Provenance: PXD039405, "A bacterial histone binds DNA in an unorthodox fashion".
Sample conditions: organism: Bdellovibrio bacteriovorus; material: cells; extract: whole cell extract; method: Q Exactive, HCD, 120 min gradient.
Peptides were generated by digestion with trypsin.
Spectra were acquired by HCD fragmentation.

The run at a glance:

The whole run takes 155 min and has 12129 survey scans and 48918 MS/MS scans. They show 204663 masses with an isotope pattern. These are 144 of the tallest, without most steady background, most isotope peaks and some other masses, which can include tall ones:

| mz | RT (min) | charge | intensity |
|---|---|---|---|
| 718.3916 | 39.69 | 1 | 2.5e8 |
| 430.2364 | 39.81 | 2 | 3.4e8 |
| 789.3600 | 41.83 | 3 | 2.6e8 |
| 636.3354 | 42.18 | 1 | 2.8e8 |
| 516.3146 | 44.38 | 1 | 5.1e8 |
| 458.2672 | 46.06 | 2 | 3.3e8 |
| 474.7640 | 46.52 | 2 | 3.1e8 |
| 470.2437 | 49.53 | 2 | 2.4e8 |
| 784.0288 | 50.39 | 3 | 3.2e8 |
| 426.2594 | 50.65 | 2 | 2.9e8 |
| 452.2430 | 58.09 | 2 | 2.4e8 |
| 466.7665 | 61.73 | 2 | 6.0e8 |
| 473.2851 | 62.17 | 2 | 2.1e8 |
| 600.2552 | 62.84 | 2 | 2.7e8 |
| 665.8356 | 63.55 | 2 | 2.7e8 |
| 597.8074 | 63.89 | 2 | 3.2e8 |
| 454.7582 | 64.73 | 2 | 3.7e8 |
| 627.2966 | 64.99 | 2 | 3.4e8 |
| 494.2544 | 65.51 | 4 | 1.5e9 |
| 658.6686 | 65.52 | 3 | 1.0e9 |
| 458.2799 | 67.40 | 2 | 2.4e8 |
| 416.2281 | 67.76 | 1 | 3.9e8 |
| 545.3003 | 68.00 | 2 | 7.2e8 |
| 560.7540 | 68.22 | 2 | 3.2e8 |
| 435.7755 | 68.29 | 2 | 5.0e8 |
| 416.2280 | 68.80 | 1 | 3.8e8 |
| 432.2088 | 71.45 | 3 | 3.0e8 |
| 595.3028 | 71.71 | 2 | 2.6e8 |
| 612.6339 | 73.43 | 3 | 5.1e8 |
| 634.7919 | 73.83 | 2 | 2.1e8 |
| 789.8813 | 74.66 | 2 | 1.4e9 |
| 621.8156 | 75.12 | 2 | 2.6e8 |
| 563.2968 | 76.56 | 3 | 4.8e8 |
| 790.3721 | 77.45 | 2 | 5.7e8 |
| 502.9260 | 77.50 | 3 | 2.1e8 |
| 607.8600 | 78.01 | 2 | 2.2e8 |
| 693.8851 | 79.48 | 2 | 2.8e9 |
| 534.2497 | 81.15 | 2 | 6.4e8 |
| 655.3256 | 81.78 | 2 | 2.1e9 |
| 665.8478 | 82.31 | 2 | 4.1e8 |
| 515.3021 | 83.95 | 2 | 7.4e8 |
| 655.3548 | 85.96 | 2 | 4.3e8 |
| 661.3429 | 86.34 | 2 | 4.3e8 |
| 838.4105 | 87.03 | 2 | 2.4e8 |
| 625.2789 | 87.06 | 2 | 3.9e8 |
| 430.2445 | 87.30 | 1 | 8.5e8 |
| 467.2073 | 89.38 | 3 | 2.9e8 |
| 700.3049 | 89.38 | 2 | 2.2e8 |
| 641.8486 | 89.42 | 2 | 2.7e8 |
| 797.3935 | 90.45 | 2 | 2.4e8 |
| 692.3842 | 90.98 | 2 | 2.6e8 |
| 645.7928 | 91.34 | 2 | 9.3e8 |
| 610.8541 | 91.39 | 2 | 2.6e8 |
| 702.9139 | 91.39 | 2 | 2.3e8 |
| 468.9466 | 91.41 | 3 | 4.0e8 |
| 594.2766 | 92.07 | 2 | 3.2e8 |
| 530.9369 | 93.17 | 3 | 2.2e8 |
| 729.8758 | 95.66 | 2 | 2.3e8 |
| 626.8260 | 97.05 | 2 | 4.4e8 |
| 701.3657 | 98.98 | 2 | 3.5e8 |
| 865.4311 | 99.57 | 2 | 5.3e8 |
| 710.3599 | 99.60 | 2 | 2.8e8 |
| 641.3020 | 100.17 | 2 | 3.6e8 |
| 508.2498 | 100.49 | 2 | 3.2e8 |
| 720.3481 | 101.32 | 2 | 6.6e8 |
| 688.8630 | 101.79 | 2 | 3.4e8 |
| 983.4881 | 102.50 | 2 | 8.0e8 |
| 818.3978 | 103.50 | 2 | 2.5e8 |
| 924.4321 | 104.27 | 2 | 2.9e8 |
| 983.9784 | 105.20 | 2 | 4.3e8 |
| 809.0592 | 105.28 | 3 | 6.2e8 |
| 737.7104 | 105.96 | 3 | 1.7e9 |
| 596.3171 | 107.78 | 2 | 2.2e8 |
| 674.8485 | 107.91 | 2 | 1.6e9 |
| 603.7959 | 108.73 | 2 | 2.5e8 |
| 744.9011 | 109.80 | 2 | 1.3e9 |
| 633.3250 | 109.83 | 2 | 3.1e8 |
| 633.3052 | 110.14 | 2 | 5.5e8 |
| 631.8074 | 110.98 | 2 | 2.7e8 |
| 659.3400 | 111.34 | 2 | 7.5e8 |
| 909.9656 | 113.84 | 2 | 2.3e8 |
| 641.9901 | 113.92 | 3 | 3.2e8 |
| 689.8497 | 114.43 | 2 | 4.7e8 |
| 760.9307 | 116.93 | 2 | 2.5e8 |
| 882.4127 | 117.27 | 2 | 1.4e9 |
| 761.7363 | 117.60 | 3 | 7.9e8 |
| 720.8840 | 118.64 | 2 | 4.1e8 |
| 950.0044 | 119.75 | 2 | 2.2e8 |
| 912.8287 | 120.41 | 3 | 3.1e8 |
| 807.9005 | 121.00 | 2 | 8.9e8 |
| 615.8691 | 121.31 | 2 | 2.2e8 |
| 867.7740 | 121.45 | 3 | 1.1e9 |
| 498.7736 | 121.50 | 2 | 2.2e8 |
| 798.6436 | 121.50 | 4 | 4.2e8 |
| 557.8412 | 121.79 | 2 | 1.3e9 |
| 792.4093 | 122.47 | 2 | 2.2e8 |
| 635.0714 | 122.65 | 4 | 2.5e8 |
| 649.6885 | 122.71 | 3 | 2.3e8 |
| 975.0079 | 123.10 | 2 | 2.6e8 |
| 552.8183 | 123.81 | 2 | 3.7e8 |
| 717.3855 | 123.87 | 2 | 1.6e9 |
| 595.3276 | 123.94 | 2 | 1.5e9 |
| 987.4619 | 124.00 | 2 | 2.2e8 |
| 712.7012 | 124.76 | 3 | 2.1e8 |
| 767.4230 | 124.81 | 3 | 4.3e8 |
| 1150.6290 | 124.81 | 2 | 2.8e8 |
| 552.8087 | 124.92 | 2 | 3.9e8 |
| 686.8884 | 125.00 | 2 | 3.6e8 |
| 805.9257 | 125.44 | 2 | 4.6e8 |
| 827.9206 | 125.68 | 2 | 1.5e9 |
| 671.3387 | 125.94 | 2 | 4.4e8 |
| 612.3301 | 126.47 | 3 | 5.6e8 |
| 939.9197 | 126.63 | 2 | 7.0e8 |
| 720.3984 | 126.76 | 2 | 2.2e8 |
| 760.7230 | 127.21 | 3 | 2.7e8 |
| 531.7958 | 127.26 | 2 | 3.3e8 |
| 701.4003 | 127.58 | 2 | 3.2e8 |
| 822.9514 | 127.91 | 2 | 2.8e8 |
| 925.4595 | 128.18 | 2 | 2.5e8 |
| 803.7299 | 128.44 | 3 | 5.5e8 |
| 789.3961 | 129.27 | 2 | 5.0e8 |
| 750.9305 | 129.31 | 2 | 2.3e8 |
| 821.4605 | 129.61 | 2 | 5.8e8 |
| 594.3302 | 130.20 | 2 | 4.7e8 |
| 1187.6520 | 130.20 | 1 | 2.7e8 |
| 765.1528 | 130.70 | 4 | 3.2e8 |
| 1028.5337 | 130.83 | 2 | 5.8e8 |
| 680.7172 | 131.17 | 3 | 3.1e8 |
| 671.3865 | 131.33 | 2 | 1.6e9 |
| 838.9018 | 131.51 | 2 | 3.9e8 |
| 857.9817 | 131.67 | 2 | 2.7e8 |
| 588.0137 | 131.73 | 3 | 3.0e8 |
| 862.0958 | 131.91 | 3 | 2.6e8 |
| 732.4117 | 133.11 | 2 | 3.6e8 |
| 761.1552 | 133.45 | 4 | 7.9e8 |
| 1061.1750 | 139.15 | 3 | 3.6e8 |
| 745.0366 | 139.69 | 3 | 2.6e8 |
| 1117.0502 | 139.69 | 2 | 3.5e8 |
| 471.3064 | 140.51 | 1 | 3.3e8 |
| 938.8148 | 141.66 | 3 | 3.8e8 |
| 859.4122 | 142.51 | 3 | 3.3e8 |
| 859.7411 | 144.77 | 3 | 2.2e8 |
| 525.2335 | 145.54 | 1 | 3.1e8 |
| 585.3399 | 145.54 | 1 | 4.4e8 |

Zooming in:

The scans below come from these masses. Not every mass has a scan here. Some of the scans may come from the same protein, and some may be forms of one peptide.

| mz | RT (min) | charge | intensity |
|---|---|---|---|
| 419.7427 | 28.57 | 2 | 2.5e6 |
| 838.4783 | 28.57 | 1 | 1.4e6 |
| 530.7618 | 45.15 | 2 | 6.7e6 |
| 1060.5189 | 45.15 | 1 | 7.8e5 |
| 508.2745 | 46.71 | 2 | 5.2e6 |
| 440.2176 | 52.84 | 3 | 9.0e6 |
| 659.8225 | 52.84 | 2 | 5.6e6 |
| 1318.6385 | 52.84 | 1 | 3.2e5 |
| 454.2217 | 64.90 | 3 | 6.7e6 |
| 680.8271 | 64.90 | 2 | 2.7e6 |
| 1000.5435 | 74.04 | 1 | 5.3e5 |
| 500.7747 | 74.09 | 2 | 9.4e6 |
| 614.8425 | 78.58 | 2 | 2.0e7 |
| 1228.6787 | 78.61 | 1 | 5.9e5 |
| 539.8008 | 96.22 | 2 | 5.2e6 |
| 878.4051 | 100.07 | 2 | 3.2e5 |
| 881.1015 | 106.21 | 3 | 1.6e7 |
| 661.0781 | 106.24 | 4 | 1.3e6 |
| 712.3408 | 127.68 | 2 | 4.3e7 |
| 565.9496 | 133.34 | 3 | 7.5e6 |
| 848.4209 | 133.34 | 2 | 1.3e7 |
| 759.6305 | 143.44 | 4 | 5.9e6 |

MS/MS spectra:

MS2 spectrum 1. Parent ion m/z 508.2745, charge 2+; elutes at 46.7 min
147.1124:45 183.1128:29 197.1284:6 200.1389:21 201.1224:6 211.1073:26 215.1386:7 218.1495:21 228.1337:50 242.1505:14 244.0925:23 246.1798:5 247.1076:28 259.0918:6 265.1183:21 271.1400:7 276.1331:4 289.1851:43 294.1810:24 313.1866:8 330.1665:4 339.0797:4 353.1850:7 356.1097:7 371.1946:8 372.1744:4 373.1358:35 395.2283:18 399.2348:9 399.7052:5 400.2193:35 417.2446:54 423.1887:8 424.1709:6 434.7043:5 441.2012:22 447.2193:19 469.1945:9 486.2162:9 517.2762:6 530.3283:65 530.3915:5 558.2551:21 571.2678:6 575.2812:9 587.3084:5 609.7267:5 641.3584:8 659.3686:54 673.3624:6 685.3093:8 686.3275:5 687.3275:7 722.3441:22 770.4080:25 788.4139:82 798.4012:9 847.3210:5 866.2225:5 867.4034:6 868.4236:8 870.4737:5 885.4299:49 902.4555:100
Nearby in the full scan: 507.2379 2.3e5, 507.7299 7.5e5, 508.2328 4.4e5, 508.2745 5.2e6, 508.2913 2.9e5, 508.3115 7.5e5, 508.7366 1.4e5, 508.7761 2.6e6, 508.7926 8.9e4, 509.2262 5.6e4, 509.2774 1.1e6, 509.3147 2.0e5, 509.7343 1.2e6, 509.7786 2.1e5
Ranking: {"INEEIQAAK": "near certain, 99%"}
Fragment matches:
- 147.1124: y1
- 200.1389: a2
- 201.1224: y2-NH3
- 211.1073: b2-NH3
- 218.1495: y2
- 228.1337: b2
- 242.1505: internal IQ
- 244.0925: internal NE
- 259.0918: internal EE
- 271.1400: internal QAA
- 289.1851: y3
- 313.1866: internal IQA
- 371.1946: internal EIQ
- 372.1744: internal EEI
- 373.1358: internal NEE
- 399.2348: y4-H2O
- 400.2193: y4-NH3
- 417.2446: y4
- 469.1945: b4-NH3
- 486.2162: b4
- 530.3283: y5
- 641.3584: y6-H2O
- 659.3686: y6
- 770.4080: y7-H2O
- 788.4139: y7
- 798.4012: b7
- 885.4299: y8-NH3
- 902.4555: y8

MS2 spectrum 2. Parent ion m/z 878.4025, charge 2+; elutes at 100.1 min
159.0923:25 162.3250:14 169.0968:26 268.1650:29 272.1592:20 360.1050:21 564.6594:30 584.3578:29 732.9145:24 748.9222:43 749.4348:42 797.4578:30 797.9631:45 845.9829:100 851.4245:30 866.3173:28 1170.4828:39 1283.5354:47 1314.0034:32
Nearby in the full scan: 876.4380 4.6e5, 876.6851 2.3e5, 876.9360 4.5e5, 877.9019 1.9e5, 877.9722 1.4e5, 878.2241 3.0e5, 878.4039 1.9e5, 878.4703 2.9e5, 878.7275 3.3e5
Ranking: not identified

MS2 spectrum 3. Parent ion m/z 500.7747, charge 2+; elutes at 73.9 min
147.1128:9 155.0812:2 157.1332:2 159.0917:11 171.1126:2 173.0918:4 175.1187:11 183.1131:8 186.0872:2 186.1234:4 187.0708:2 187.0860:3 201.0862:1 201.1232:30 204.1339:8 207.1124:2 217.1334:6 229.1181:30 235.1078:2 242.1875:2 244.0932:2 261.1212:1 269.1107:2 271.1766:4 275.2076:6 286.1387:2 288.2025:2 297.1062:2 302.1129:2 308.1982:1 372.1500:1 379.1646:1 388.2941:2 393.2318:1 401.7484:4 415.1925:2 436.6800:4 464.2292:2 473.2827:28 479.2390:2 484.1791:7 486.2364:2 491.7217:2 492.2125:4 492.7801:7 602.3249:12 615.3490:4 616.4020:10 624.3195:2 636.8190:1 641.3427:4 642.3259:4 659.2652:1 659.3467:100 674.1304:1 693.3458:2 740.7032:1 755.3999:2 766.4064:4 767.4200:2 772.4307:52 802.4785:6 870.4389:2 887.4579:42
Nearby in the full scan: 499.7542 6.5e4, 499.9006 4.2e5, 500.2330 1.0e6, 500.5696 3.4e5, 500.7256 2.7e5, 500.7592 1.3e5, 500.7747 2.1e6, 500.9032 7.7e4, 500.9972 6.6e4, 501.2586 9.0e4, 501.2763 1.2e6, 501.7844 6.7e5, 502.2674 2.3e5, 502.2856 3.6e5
Ranking: {"IDIGEGQIR": "near certain, 99%"}
Fragment matches:
- 171.1126: internal IG
- 175.1187: y1
- 186.0872: internal GQ
- 187.0708: internal GE
- 201.1232: a2
- 229.1181: b2
- 244.0932: internal GEG
- 271.1766: y2-NH3
- 286.1387: internal DIG
- 288.2025: y2
- 372.1500: internal GEGQ
- 473.2827: y4
- 602.3249: y5
- 641.3427: y6-H2O
- 642.3259: y6-NH3
- 659.3467: y6
- 755.3999: y7-NH3
- 772.4307: y7
- 870.4389: y8-NH3
- 887.4579: y8

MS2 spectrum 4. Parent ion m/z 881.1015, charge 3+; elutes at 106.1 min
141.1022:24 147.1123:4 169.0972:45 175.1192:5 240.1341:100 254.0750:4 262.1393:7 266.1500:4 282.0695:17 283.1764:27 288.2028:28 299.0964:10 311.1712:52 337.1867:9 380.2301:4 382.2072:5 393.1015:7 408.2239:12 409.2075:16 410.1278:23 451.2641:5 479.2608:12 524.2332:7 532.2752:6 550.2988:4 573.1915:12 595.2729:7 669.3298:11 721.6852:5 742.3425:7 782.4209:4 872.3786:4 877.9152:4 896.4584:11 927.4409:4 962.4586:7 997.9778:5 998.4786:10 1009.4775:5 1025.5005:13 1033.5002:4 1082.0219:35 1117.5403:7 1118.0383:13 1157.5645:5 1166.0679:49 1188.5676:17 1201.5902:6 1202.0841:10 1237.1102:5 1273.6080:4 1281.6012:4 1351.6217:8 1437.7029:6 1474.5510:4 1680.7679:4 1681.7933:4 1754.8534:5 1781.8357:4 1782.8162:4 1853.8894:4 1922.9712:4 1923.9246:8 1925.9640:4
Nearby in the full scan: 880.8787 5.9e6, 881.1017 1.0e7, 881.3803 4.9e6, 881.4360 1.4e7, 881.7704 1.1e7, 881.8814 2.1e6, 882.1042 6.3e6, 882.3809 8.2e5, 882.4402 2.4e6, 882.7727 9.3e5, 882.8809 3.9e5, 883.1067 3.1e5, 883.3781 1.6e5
Ranking: {"PAAAPAPAAAATAGDRPAEIEFADFDK": "near certain, 99%"}
Fragment matches:
- 141.1022: a2
- 147.1123: y1
- 169.0972: b2
- 240.1341: b3
- 262.1393: y2
- 266.1500: internal PAP
- 283.1764: a4
- 311.1712: b4
- 337.1867: internal APAP
- 380.2301: a5
- 382.2072: internal PAAAA
- 408.2239: b5
- 409.2075: y3
- 451.2641: a6
- 479.2608: b6
- 524.2332: y4
- 595.2729: y5
- 742.3425: y6
- 962.4586: y18 2+
- 997.9778: y19 2+
- 998.4786: y19 2+ 13C
- 1033.5002: y20 2+
- 1082.0219: y21 2+
- 1117.5403: y22 2+
- 1118.0383: y22 2+ 13C
- 1157.5645: y23-NH3 2+
- 1166.0679: y23 2+
- 1201.5902: y24 2+
- 1202.0841: y24 2+ 13C
- 1237.1102: y25 2+
- 1281.6012: y11
- 1437.7029: y12
- 1781.8357: y16
- 1923.9246: y18

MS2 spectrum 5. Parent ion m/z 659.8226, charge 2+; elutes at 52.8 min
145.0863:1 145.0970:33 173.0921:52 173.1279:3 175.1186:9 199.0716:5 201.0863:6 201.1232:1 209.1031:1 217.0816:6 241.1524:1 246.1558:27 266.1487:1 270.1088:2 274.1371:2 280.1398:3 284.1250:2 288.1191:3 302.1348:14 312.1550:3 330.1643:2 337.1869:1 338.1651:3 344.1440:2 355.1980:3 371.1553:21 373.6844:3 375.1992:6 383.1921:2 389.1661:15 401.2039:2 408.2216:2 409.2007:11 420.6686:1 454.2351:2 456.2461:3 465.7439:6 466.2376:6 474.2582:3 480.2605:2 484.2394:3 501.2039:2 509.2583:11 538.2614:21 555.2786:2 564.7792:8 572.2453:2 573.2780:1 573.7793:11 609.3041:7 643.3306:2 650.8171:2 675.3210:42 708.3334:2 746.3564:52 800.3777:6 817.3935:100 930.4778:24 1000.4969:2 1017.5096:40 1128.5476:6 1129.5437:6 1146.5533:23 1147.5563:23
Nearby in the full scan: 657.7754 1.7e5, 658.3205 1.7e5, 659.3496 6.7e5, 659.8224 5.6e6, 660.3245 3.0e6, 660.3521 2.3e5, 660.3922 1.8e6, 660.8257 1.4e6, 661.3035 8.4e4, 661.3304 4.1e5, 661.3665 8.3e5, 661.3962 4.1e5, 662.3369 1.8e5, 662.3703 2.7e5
Ranking: {"TAESIAAHYEAR": "near certain, 99%"}
Fragment matches:
- 145.0970: a2
- 173.0921: b2
- 173.1279: internal SI-CO
- 175.1186: y1
- 199.0716: internal ES-H2O
- 201.0863: internal AE
- 201.1232: internal SI
- 209.1031: internal AH
- 217.0816: internal ES
- 246.1558: y2
- 270.1088: internal AES-H2O
- 274.1371: a3
- 280.1398: internal AAH
- 284.1250: b3-H2O
- 288.1191: internal AES
- 302.1348: b3
- 312.1550: internal ESI-H2O
- 330.1643: internal ESI
- 371.1553: b4-H2O
- 373.6844: y6 2+
- 375.1992: y3
- 389.1661: b4
- 401.2039: internal AESI
- 409.2007: y7 2+
- 465.7439: y8 2+
- 484.2394: b5-H2O
- 509.2583: y9 2+
- 538.2614: y4
- 555.2786: b6-H2O
- 564.7792: y10-H2O 2+
- 573.7793: y10 2+
- 609.3041: y11 2+
- 650.8171: precursor-H2O 2+
- 675.3210: y5
- 746.3564: y6
- 817.3935: y7
- 930.4778: y8
- 1017.5096: y9
- 1128.5476: y10-H2O
- 1129.5437: y10-H2O 13C
- 1146.5533: y10
- 1147.5563: y10 13C

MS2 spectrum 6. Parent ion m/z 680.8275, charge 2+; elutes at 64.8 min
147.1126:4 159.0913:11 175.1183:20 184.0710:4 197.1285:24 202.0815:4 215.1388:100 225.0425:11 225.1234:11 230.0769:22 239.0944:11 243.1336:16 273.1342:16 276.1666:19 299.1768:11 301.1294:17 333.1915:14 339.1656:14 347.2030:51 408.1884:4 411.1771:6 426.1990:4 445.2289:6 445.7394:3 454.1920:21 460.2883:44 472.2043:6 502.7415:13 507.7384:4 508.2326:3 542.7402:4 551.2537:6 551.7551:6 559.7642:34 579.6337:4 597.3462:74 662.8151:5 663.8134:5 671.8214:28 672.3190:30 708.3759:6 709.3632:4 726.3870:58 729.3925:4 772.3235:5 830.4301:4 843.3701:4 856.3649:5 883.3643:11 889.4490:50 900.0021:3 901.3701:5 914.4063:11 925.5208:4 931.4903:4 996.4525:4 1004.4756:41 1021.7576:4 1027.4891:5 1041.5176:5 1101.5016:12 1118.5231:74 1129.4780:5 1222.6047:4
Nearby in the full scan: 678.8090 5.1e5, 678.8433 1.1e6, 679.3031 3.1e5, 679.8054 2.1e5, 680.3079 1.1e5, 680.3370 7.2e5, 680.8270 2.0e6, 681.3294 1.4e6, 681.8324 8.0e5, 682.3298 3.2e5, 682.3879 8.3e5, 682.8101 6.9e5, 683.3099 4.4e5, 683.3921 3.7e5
Ranking: {"EINDYEHLATR": "near certain, 99%"}
Fragment matches:
- 175.1183: y1
- 202.0815: internal ND-CO
- 215.1388: a2
- 225.1234: b2-H2O
- 230.0769: internal ND
- 243.1336: b2
- 276.1666: y2
- 299.1768: y5 2+
- 339.1656: b3-H2O
- 347.2030: y3
- 445.2289: y7 2+
- 454.1920: b4-H2O
- 460.2883: y4
- 472.2043: b4
- 502.7415: y8 2+
- 551.2537: y9-NH3 2+
- 551.7551: y9-NH3 2+ 13C
- 559.7642: y9 2+
- 597.3462: y5
- 671.8214: precursor-H2O 2+
- 672.3190: precursor-NH3 2+
- 708.3759: y6-H2O
- 709.3632: y6-NH3
- 726.3870: y6
- 883.3643: b7-H2O
- 889.4490: y7
- 901.3701: b7
- 996.4525: b8-H2O
- 1004.4756: y8
- 1101.5016: y9-NH3
- 1118.5231: y9

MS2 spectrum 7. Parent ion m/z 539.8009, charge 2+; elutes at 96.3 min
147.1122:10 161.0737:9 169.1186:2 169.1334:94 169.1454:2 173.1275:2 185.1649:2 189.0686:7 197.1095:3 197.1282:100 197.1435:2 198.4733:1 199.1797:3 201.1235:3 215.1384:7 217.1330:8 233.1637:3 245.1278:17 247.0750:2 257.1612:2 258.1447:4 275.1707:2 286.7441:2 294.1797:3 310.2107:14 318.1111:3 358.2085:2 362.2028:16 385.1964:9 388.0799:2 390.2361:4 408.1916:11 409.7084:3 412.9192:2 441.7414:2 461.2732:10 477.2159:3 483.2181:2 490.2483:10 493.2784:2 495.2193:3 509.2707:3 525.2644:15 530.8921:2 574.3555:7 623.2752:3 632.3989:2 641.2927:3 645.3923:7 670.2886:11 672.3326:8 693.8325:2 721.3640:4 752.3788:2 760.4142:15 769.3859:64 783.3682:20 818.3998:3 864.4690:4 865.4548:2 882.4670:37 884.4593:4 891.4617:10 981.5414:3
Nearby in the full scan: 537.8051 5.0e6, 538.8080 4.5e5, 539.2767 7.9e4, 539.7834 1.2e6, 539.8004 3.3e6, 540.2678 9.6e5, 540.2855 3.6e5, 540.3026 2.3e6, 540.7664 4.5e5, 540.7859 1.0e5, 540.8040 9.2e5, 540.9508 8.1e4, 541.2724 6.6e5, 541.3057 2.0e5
Ranking: {"PVLPFYSQK": "near certain, 99%"}
Fragment matches:
- 147.1122: y1
- 169.1334: a2
- 197.1282: b2
- 217.1330: internal PF-CO
- 245.1278: internal PF
- 257.1612: y2-H2O
- 258.1447: y2-NH3
- 275.1707: y2
- 310.2107: b3
- 358.2085: internal LPF
- 362.2028: y3
- 385.1964: y6 2+
- 408.1916: internal PFY
- 441.7414: y7 2+
- 495.2193: internal PFYS
- 525.2644: y4
- 672.3326: y5
- 769.3859: y6
- 882.4670: y7
- 981.5414: y8

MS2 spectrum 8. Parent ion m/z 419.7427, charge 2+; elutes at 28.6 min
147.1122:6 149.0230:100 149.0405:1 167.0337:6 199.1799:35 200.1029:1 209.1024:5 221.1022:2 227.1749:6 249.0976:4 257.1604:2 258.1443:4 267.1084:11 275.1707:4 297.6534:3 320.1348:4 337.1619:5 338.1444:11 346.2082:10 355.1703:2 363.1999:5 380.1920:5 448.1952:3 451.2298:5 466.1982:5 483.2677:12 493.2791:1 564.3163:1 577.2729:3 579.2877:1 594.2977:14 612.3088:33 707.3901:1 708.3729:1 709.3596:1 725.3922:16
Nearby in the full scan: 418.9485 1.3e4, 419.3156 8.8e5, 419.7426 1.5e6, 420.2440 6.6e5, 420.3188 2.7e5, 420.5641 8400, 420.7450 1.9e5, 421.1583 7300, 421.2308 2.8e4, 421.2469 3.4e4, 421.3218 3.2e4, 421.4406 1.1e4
Ranking: {"LIEHAQK": "near certain, 99%"}
Fragment matches:
- 147.1122: y1
- 199.1799: a2
- 200.1029: internal AQ
- 209.1024: internal HA
- 227.1749: b2
- 249.0976: internal EH-H2O
- 257.1604: y2-H2O
- 258.1443: y2-NH3
- 267.1084: internal EH
- 275.1707: y2
- 297.6534: y5-H2O 2+
- 320.1348: internal EHA-H2O
- 337.1619: internal HAQ
- 338.1444: internal EHA
- 346.2082: y3
- 363.1999: y6 2+
- 380.1920: internal IEH
- 451.2298: internal IEHA
- 483.2677: y4
- 493.2791: b4
- 564.3163: b5
- 594.2977: y5-H2O
- 612.3088: y5
- 708.3729: y6-NH3
- 725.3922: y6

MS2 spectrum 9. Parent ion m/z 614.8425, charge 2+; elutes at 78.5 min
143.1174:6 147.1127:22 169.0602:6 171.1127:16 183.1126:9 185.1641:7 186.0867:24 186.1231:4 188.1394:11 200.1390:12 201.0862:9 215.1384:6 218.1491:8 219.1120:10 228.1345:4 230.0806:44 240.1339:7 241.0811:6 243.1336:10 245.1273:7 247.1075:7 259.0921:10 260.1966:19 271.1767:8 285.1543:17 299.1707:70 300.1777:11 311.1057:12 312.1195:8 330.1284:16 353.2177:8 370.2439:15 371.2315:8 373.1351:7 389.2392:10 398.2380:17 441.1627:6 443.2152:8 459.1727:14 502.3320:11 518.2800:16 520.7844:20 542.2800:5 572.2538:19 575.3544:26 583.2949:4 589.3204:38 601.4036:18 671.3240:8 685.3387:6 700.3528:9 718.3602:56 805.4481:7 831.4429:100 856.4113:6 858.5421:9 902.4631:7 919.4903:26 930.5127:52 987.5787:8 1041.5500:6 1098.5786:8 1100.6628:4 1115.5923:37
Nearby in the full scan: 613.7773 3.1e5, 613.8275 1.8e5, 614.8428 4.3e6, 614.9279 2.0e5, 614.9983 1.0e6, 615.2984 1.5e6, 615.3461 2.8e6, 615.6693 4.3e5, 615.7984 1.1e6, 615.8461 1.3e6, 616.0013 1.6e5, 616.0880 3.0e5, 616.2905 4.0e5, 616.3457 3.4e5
Ranking: {"IGQVIEAEEIK": "near certain, 99%"}
Fragment matches:
- 143.1174: a2
- 147.1127: y1
- 171.1127: b2
- 186.0867: internal GQ
- 200.1390: internal QV-CO
- 201.0862: internal EA
- 215.1384: internal IE-CO
- 228.1345: internal QV
- 241.0811: internal EE-H2O
- 243.1336: internal IE
- 259.0921: internal EE
- 260.1966: y2
- 271.1767: a3
- 285.1543: internal GQV
- 299.1707: b3
- 312.1195: internal EAE-H2O
- 330.1284: internal EAE
- 370.2439: a4
- 371.2315: y3-H2O
- 389.2392: y3
- 398.2380: b4
- 443.2152: internal IEAE
- 459.1727: internal EAEE
- 518.2800: y4
- 520.7844: y9-H2O 2+
- 589.3204: y5
- 700.3528: y6-H2O
- 718.3602: y6
- 831.4429: y7
- 930.5127: y8
- 1041.5500: y9-NH3
- 1115.5923: y10

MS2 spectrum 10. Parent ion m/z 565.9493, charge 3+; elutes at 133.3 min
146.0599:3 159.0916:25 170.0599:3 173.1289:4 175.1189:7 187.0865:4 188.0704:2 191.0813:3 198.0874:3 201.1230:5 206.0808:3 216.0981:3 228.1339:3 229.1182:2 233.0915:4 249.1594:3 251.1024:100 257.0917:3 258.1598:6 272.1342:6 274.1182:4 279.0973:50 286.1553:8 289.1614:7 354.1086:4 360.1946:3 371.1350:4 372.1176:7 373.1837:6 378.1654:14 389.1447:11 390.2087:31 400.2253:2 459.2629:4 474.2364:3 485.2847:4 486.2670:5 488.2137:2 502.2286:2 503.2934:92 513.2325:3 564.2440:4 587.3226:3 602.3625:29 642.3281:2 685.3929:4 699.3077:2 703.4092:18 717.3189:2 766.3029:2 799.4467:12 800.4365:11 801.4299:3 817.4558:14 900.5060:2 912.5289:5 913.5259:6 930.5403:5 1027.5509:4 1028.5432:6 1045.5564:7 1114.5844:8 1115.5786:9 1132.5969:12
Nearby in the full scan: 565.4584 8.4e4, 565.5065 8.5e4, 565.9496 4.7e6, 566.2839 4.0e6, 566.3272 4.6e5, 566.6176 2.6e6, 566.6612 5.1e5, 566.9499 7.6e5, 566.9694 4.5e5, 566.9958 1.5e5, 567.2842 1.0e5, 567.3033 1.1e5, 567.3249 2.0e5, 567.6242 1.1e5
Ranking: {"DYVWSDLNTVLTNR": "near certain, 99%"}
Fragment matches:
- 159.0916: W immonium
- 173.1289: internal TV-CO
- 175.1189: y1
- 198.0874: internal NT-H2O
- 201.1230: internal TV
- 216.0981: internal NT
- 228.1339: internal LN
- 229.1182: internal DL
- 251.1024: a2
- 258.1598: internal VW-CO
- 272.1342: y2-NH3
- 274.1182: internal WS
- 279.0973: b2
- 286.1553: internal VW
- 289.1614: y2
- 371.1350: internal WSD-H2O
- 373.1837: y3-NH3
- 378.1654: b3
- 389.1447: internal WSD
- 390.2087: y3
- 400.2253: y7-H2O 2+
- 485.2847: y4-H2O
- 486.2670: y4-NH3
- 488.2137: internal VWSD
- 502.2286: internal WSDL
- 503.2934: y4
- 564.2440: b4
- 602.3625: y5
- 685.3929: y6-H2O
- 703.4092: y6
- 766.3029: b6
- 799.4467: y7-H2O
- 817.4558: y7
- 912.5289: y8-H2O
- 930.5403: y8
- 1027.5509: y9-H2O
- 1028.5432: y9-NH3
- 1045.5564: y9
- 1114.5844: y10-H2O
- 1115.5786: y10-NH3
- 1132.5969: y10

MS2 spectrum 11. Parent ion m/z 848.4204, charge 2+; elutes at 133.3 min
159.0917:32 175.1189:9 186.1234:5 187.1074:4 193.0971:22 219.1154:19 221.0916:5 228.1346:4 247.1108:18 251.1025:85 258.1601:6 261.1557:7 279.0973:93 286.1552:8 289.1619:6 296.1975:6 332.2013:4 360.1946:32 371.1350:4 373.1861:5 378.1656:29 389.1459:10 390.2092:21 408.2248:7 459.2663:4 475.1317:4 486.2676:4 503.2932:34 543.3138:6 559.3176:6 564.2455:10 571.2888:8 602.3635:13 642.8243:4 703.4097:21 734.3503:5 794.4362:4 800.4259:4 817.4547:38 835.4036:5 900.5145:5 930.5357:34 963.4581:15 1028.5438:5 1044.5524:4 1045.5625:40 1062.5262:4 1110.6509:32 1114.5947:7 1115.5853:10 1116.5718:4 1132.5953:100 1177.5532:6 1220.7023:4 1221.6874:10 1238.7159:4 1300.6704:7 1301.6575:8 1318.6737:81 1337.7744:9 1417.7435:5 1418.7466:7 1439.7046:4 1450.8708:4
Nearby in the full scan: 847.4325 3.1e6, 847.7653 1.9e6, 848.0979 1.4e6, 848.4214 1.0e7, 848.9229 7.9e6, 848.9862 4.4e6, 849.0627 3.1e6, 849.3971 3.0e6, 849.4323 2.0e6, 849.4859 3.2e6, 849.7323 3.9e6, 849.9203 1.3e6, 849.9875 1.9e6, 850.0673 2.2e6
The same neutral mass as scan 10, at another charge and at about the same time. Shared peaks include that scan's y3, y4, y5, y6, y7, y8, y9 and y10.
Ranking: {"DYVWSDLNTVLTNR": "near certain, 99%"}
Fragment matches:
- 159.0917: W immonium
- 175.1189: y1
- 228.1346: internal LN
- 251.1025: a2
- 258.1601: internal VW-CO
- 279.0973: b2
- 286.1552: internal VW
- 289.1619: y2
- 371.1350: internal WSD-H2O
- 373.1861: y3-NH3
- 378.1656: b3
- 389.1459: internal WSD
- 390.2092: y3
- 486.2676: y4-NH3
- 503.2932: y4
- 564.2455: b4
- 602.3635: y5
- 703.4097: y6
- 800.4259: y7-NH3
- 817.4547: y7
- 930.5357: y8
- 1028.5438: y9-NH3
- 1045.5625: y9
- 1114.5947: y10-H2O
- 1132.5953: y10
- 1300.6704: y11-H2O
- 1301.6575: y11-NH3
- 1318.6737: y11
- 1417.7435: y12
- 1418.7466: y12 13C
Another precursor seems to contribute: M(+15.99)VIVQPLDLLNQIGK/2 at m/z 848.99, with b2 247.1108, b3 360.1946, b4 459.2663, y5 559.3176, y8 900.5145, y10 1110.6509, y11 1238.7159, y12 1337.7744, y13 1450.8708

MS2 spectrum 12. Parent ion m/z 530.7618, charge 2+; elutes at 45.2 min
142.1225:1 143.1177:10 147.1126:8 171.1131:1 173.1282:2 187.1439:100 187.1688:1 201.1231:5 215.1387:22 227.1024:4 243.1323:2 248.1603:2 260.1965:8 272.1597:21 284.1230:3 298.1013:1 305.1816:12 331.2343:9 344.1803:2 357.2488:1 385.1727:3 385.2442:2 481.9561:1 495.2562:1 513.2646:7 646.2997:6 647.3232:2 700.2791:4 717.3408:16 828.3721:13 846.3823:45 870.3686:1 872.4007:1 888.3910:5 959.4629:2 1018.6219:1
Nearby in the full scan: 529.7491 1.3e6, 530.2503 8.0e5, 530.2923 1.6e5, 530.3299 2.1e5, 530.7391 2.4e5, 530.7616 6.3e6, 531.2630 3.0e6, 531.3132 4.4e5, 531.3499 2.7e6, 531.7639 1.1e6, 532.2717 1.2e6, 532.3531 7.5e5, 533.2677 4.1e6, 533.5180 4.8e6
Ranking: {"TLEADPEGTK": "near certain, 99%"}
Fragment matches:
- 147.1126: y1
- 187.1439: a2
- 215.1387: b2
- 227.1024: internal PE
- 243.1323: internal LE
- 248.1603: y2
- 284.1230: internal ADP
- 305.1816: y3
- 344.1803: b3
- 385.1727: internal PEGT
- 513.2646: y5-H2O
- 646.2997: y6
- 717.3408: y7
- 828.3721: y8-H2O
- 846.3823: y8
- 959.4629: y9

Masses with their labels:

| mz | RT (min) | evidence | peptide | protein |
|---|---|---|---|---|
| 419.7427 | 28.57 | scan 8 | LIEHAQK | metG |
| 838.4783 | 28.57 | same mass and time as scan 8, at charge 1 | LIEHAQK | metG |
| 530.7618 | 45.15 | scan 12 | TLEADPEGTK | metG |
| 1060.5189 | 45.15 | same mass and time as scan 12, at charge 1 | TLEADPEGTK | metG |
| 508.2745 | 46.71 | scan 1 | INEEIQAAK | metG |
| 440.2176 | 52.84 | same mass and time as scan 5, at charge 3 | TAESIAAHYEAR | metG |
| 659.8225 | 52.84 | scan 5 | TAESIAAHYEAR | metG |
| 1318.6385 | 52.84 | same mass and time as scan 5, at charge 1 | TAESIAAHYEAR | metG |
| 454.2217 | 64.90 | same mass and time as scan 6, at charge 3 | EINDYEHLATR | metG |
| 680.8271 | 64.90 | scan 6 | EINDYEHLATR | metG |
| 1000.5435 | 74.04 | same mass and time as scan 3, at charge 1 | IDIGEGQIR | metG |
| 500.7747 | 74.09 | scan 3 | IDIGEGQIR | metG |
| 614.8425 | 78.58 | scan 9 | IGQVIEAEEIK | metG |
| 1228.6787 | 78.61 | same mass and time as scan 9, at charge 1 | IGQVIEAEEIK | metG |
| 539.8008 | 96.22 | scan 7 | PVLPFYSQK | metG |
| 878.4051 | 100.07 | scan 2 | unknown | - |
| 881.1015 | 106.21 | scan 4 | PAAAPAPAAAATAGDRPAEIEFADFDK | metG |
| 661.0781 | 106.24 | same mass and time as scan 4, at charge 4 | PAAAPAPAAAATAGDRPAEIEFADFDK | metG |
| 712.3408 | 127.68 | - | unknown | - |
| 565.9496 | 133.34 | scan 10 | DYVWSDLNTVLTNR | metG |
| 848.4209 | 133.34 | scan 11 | DYVWSDLNTVLTNR | metG |
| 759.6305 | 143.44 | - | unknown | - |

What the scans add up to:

- Scans 1, 3, 4, 5, 6, 7, 8, 9, 10, 11 and 12: 10 peptides of Methionine--tRNA ligase (metG, Q6MMA3). These scans cover residues 415-433, 461-470, 489-497, 506-530, 546-554, 562-588, 593-603 and 613-621 of its 687 residues.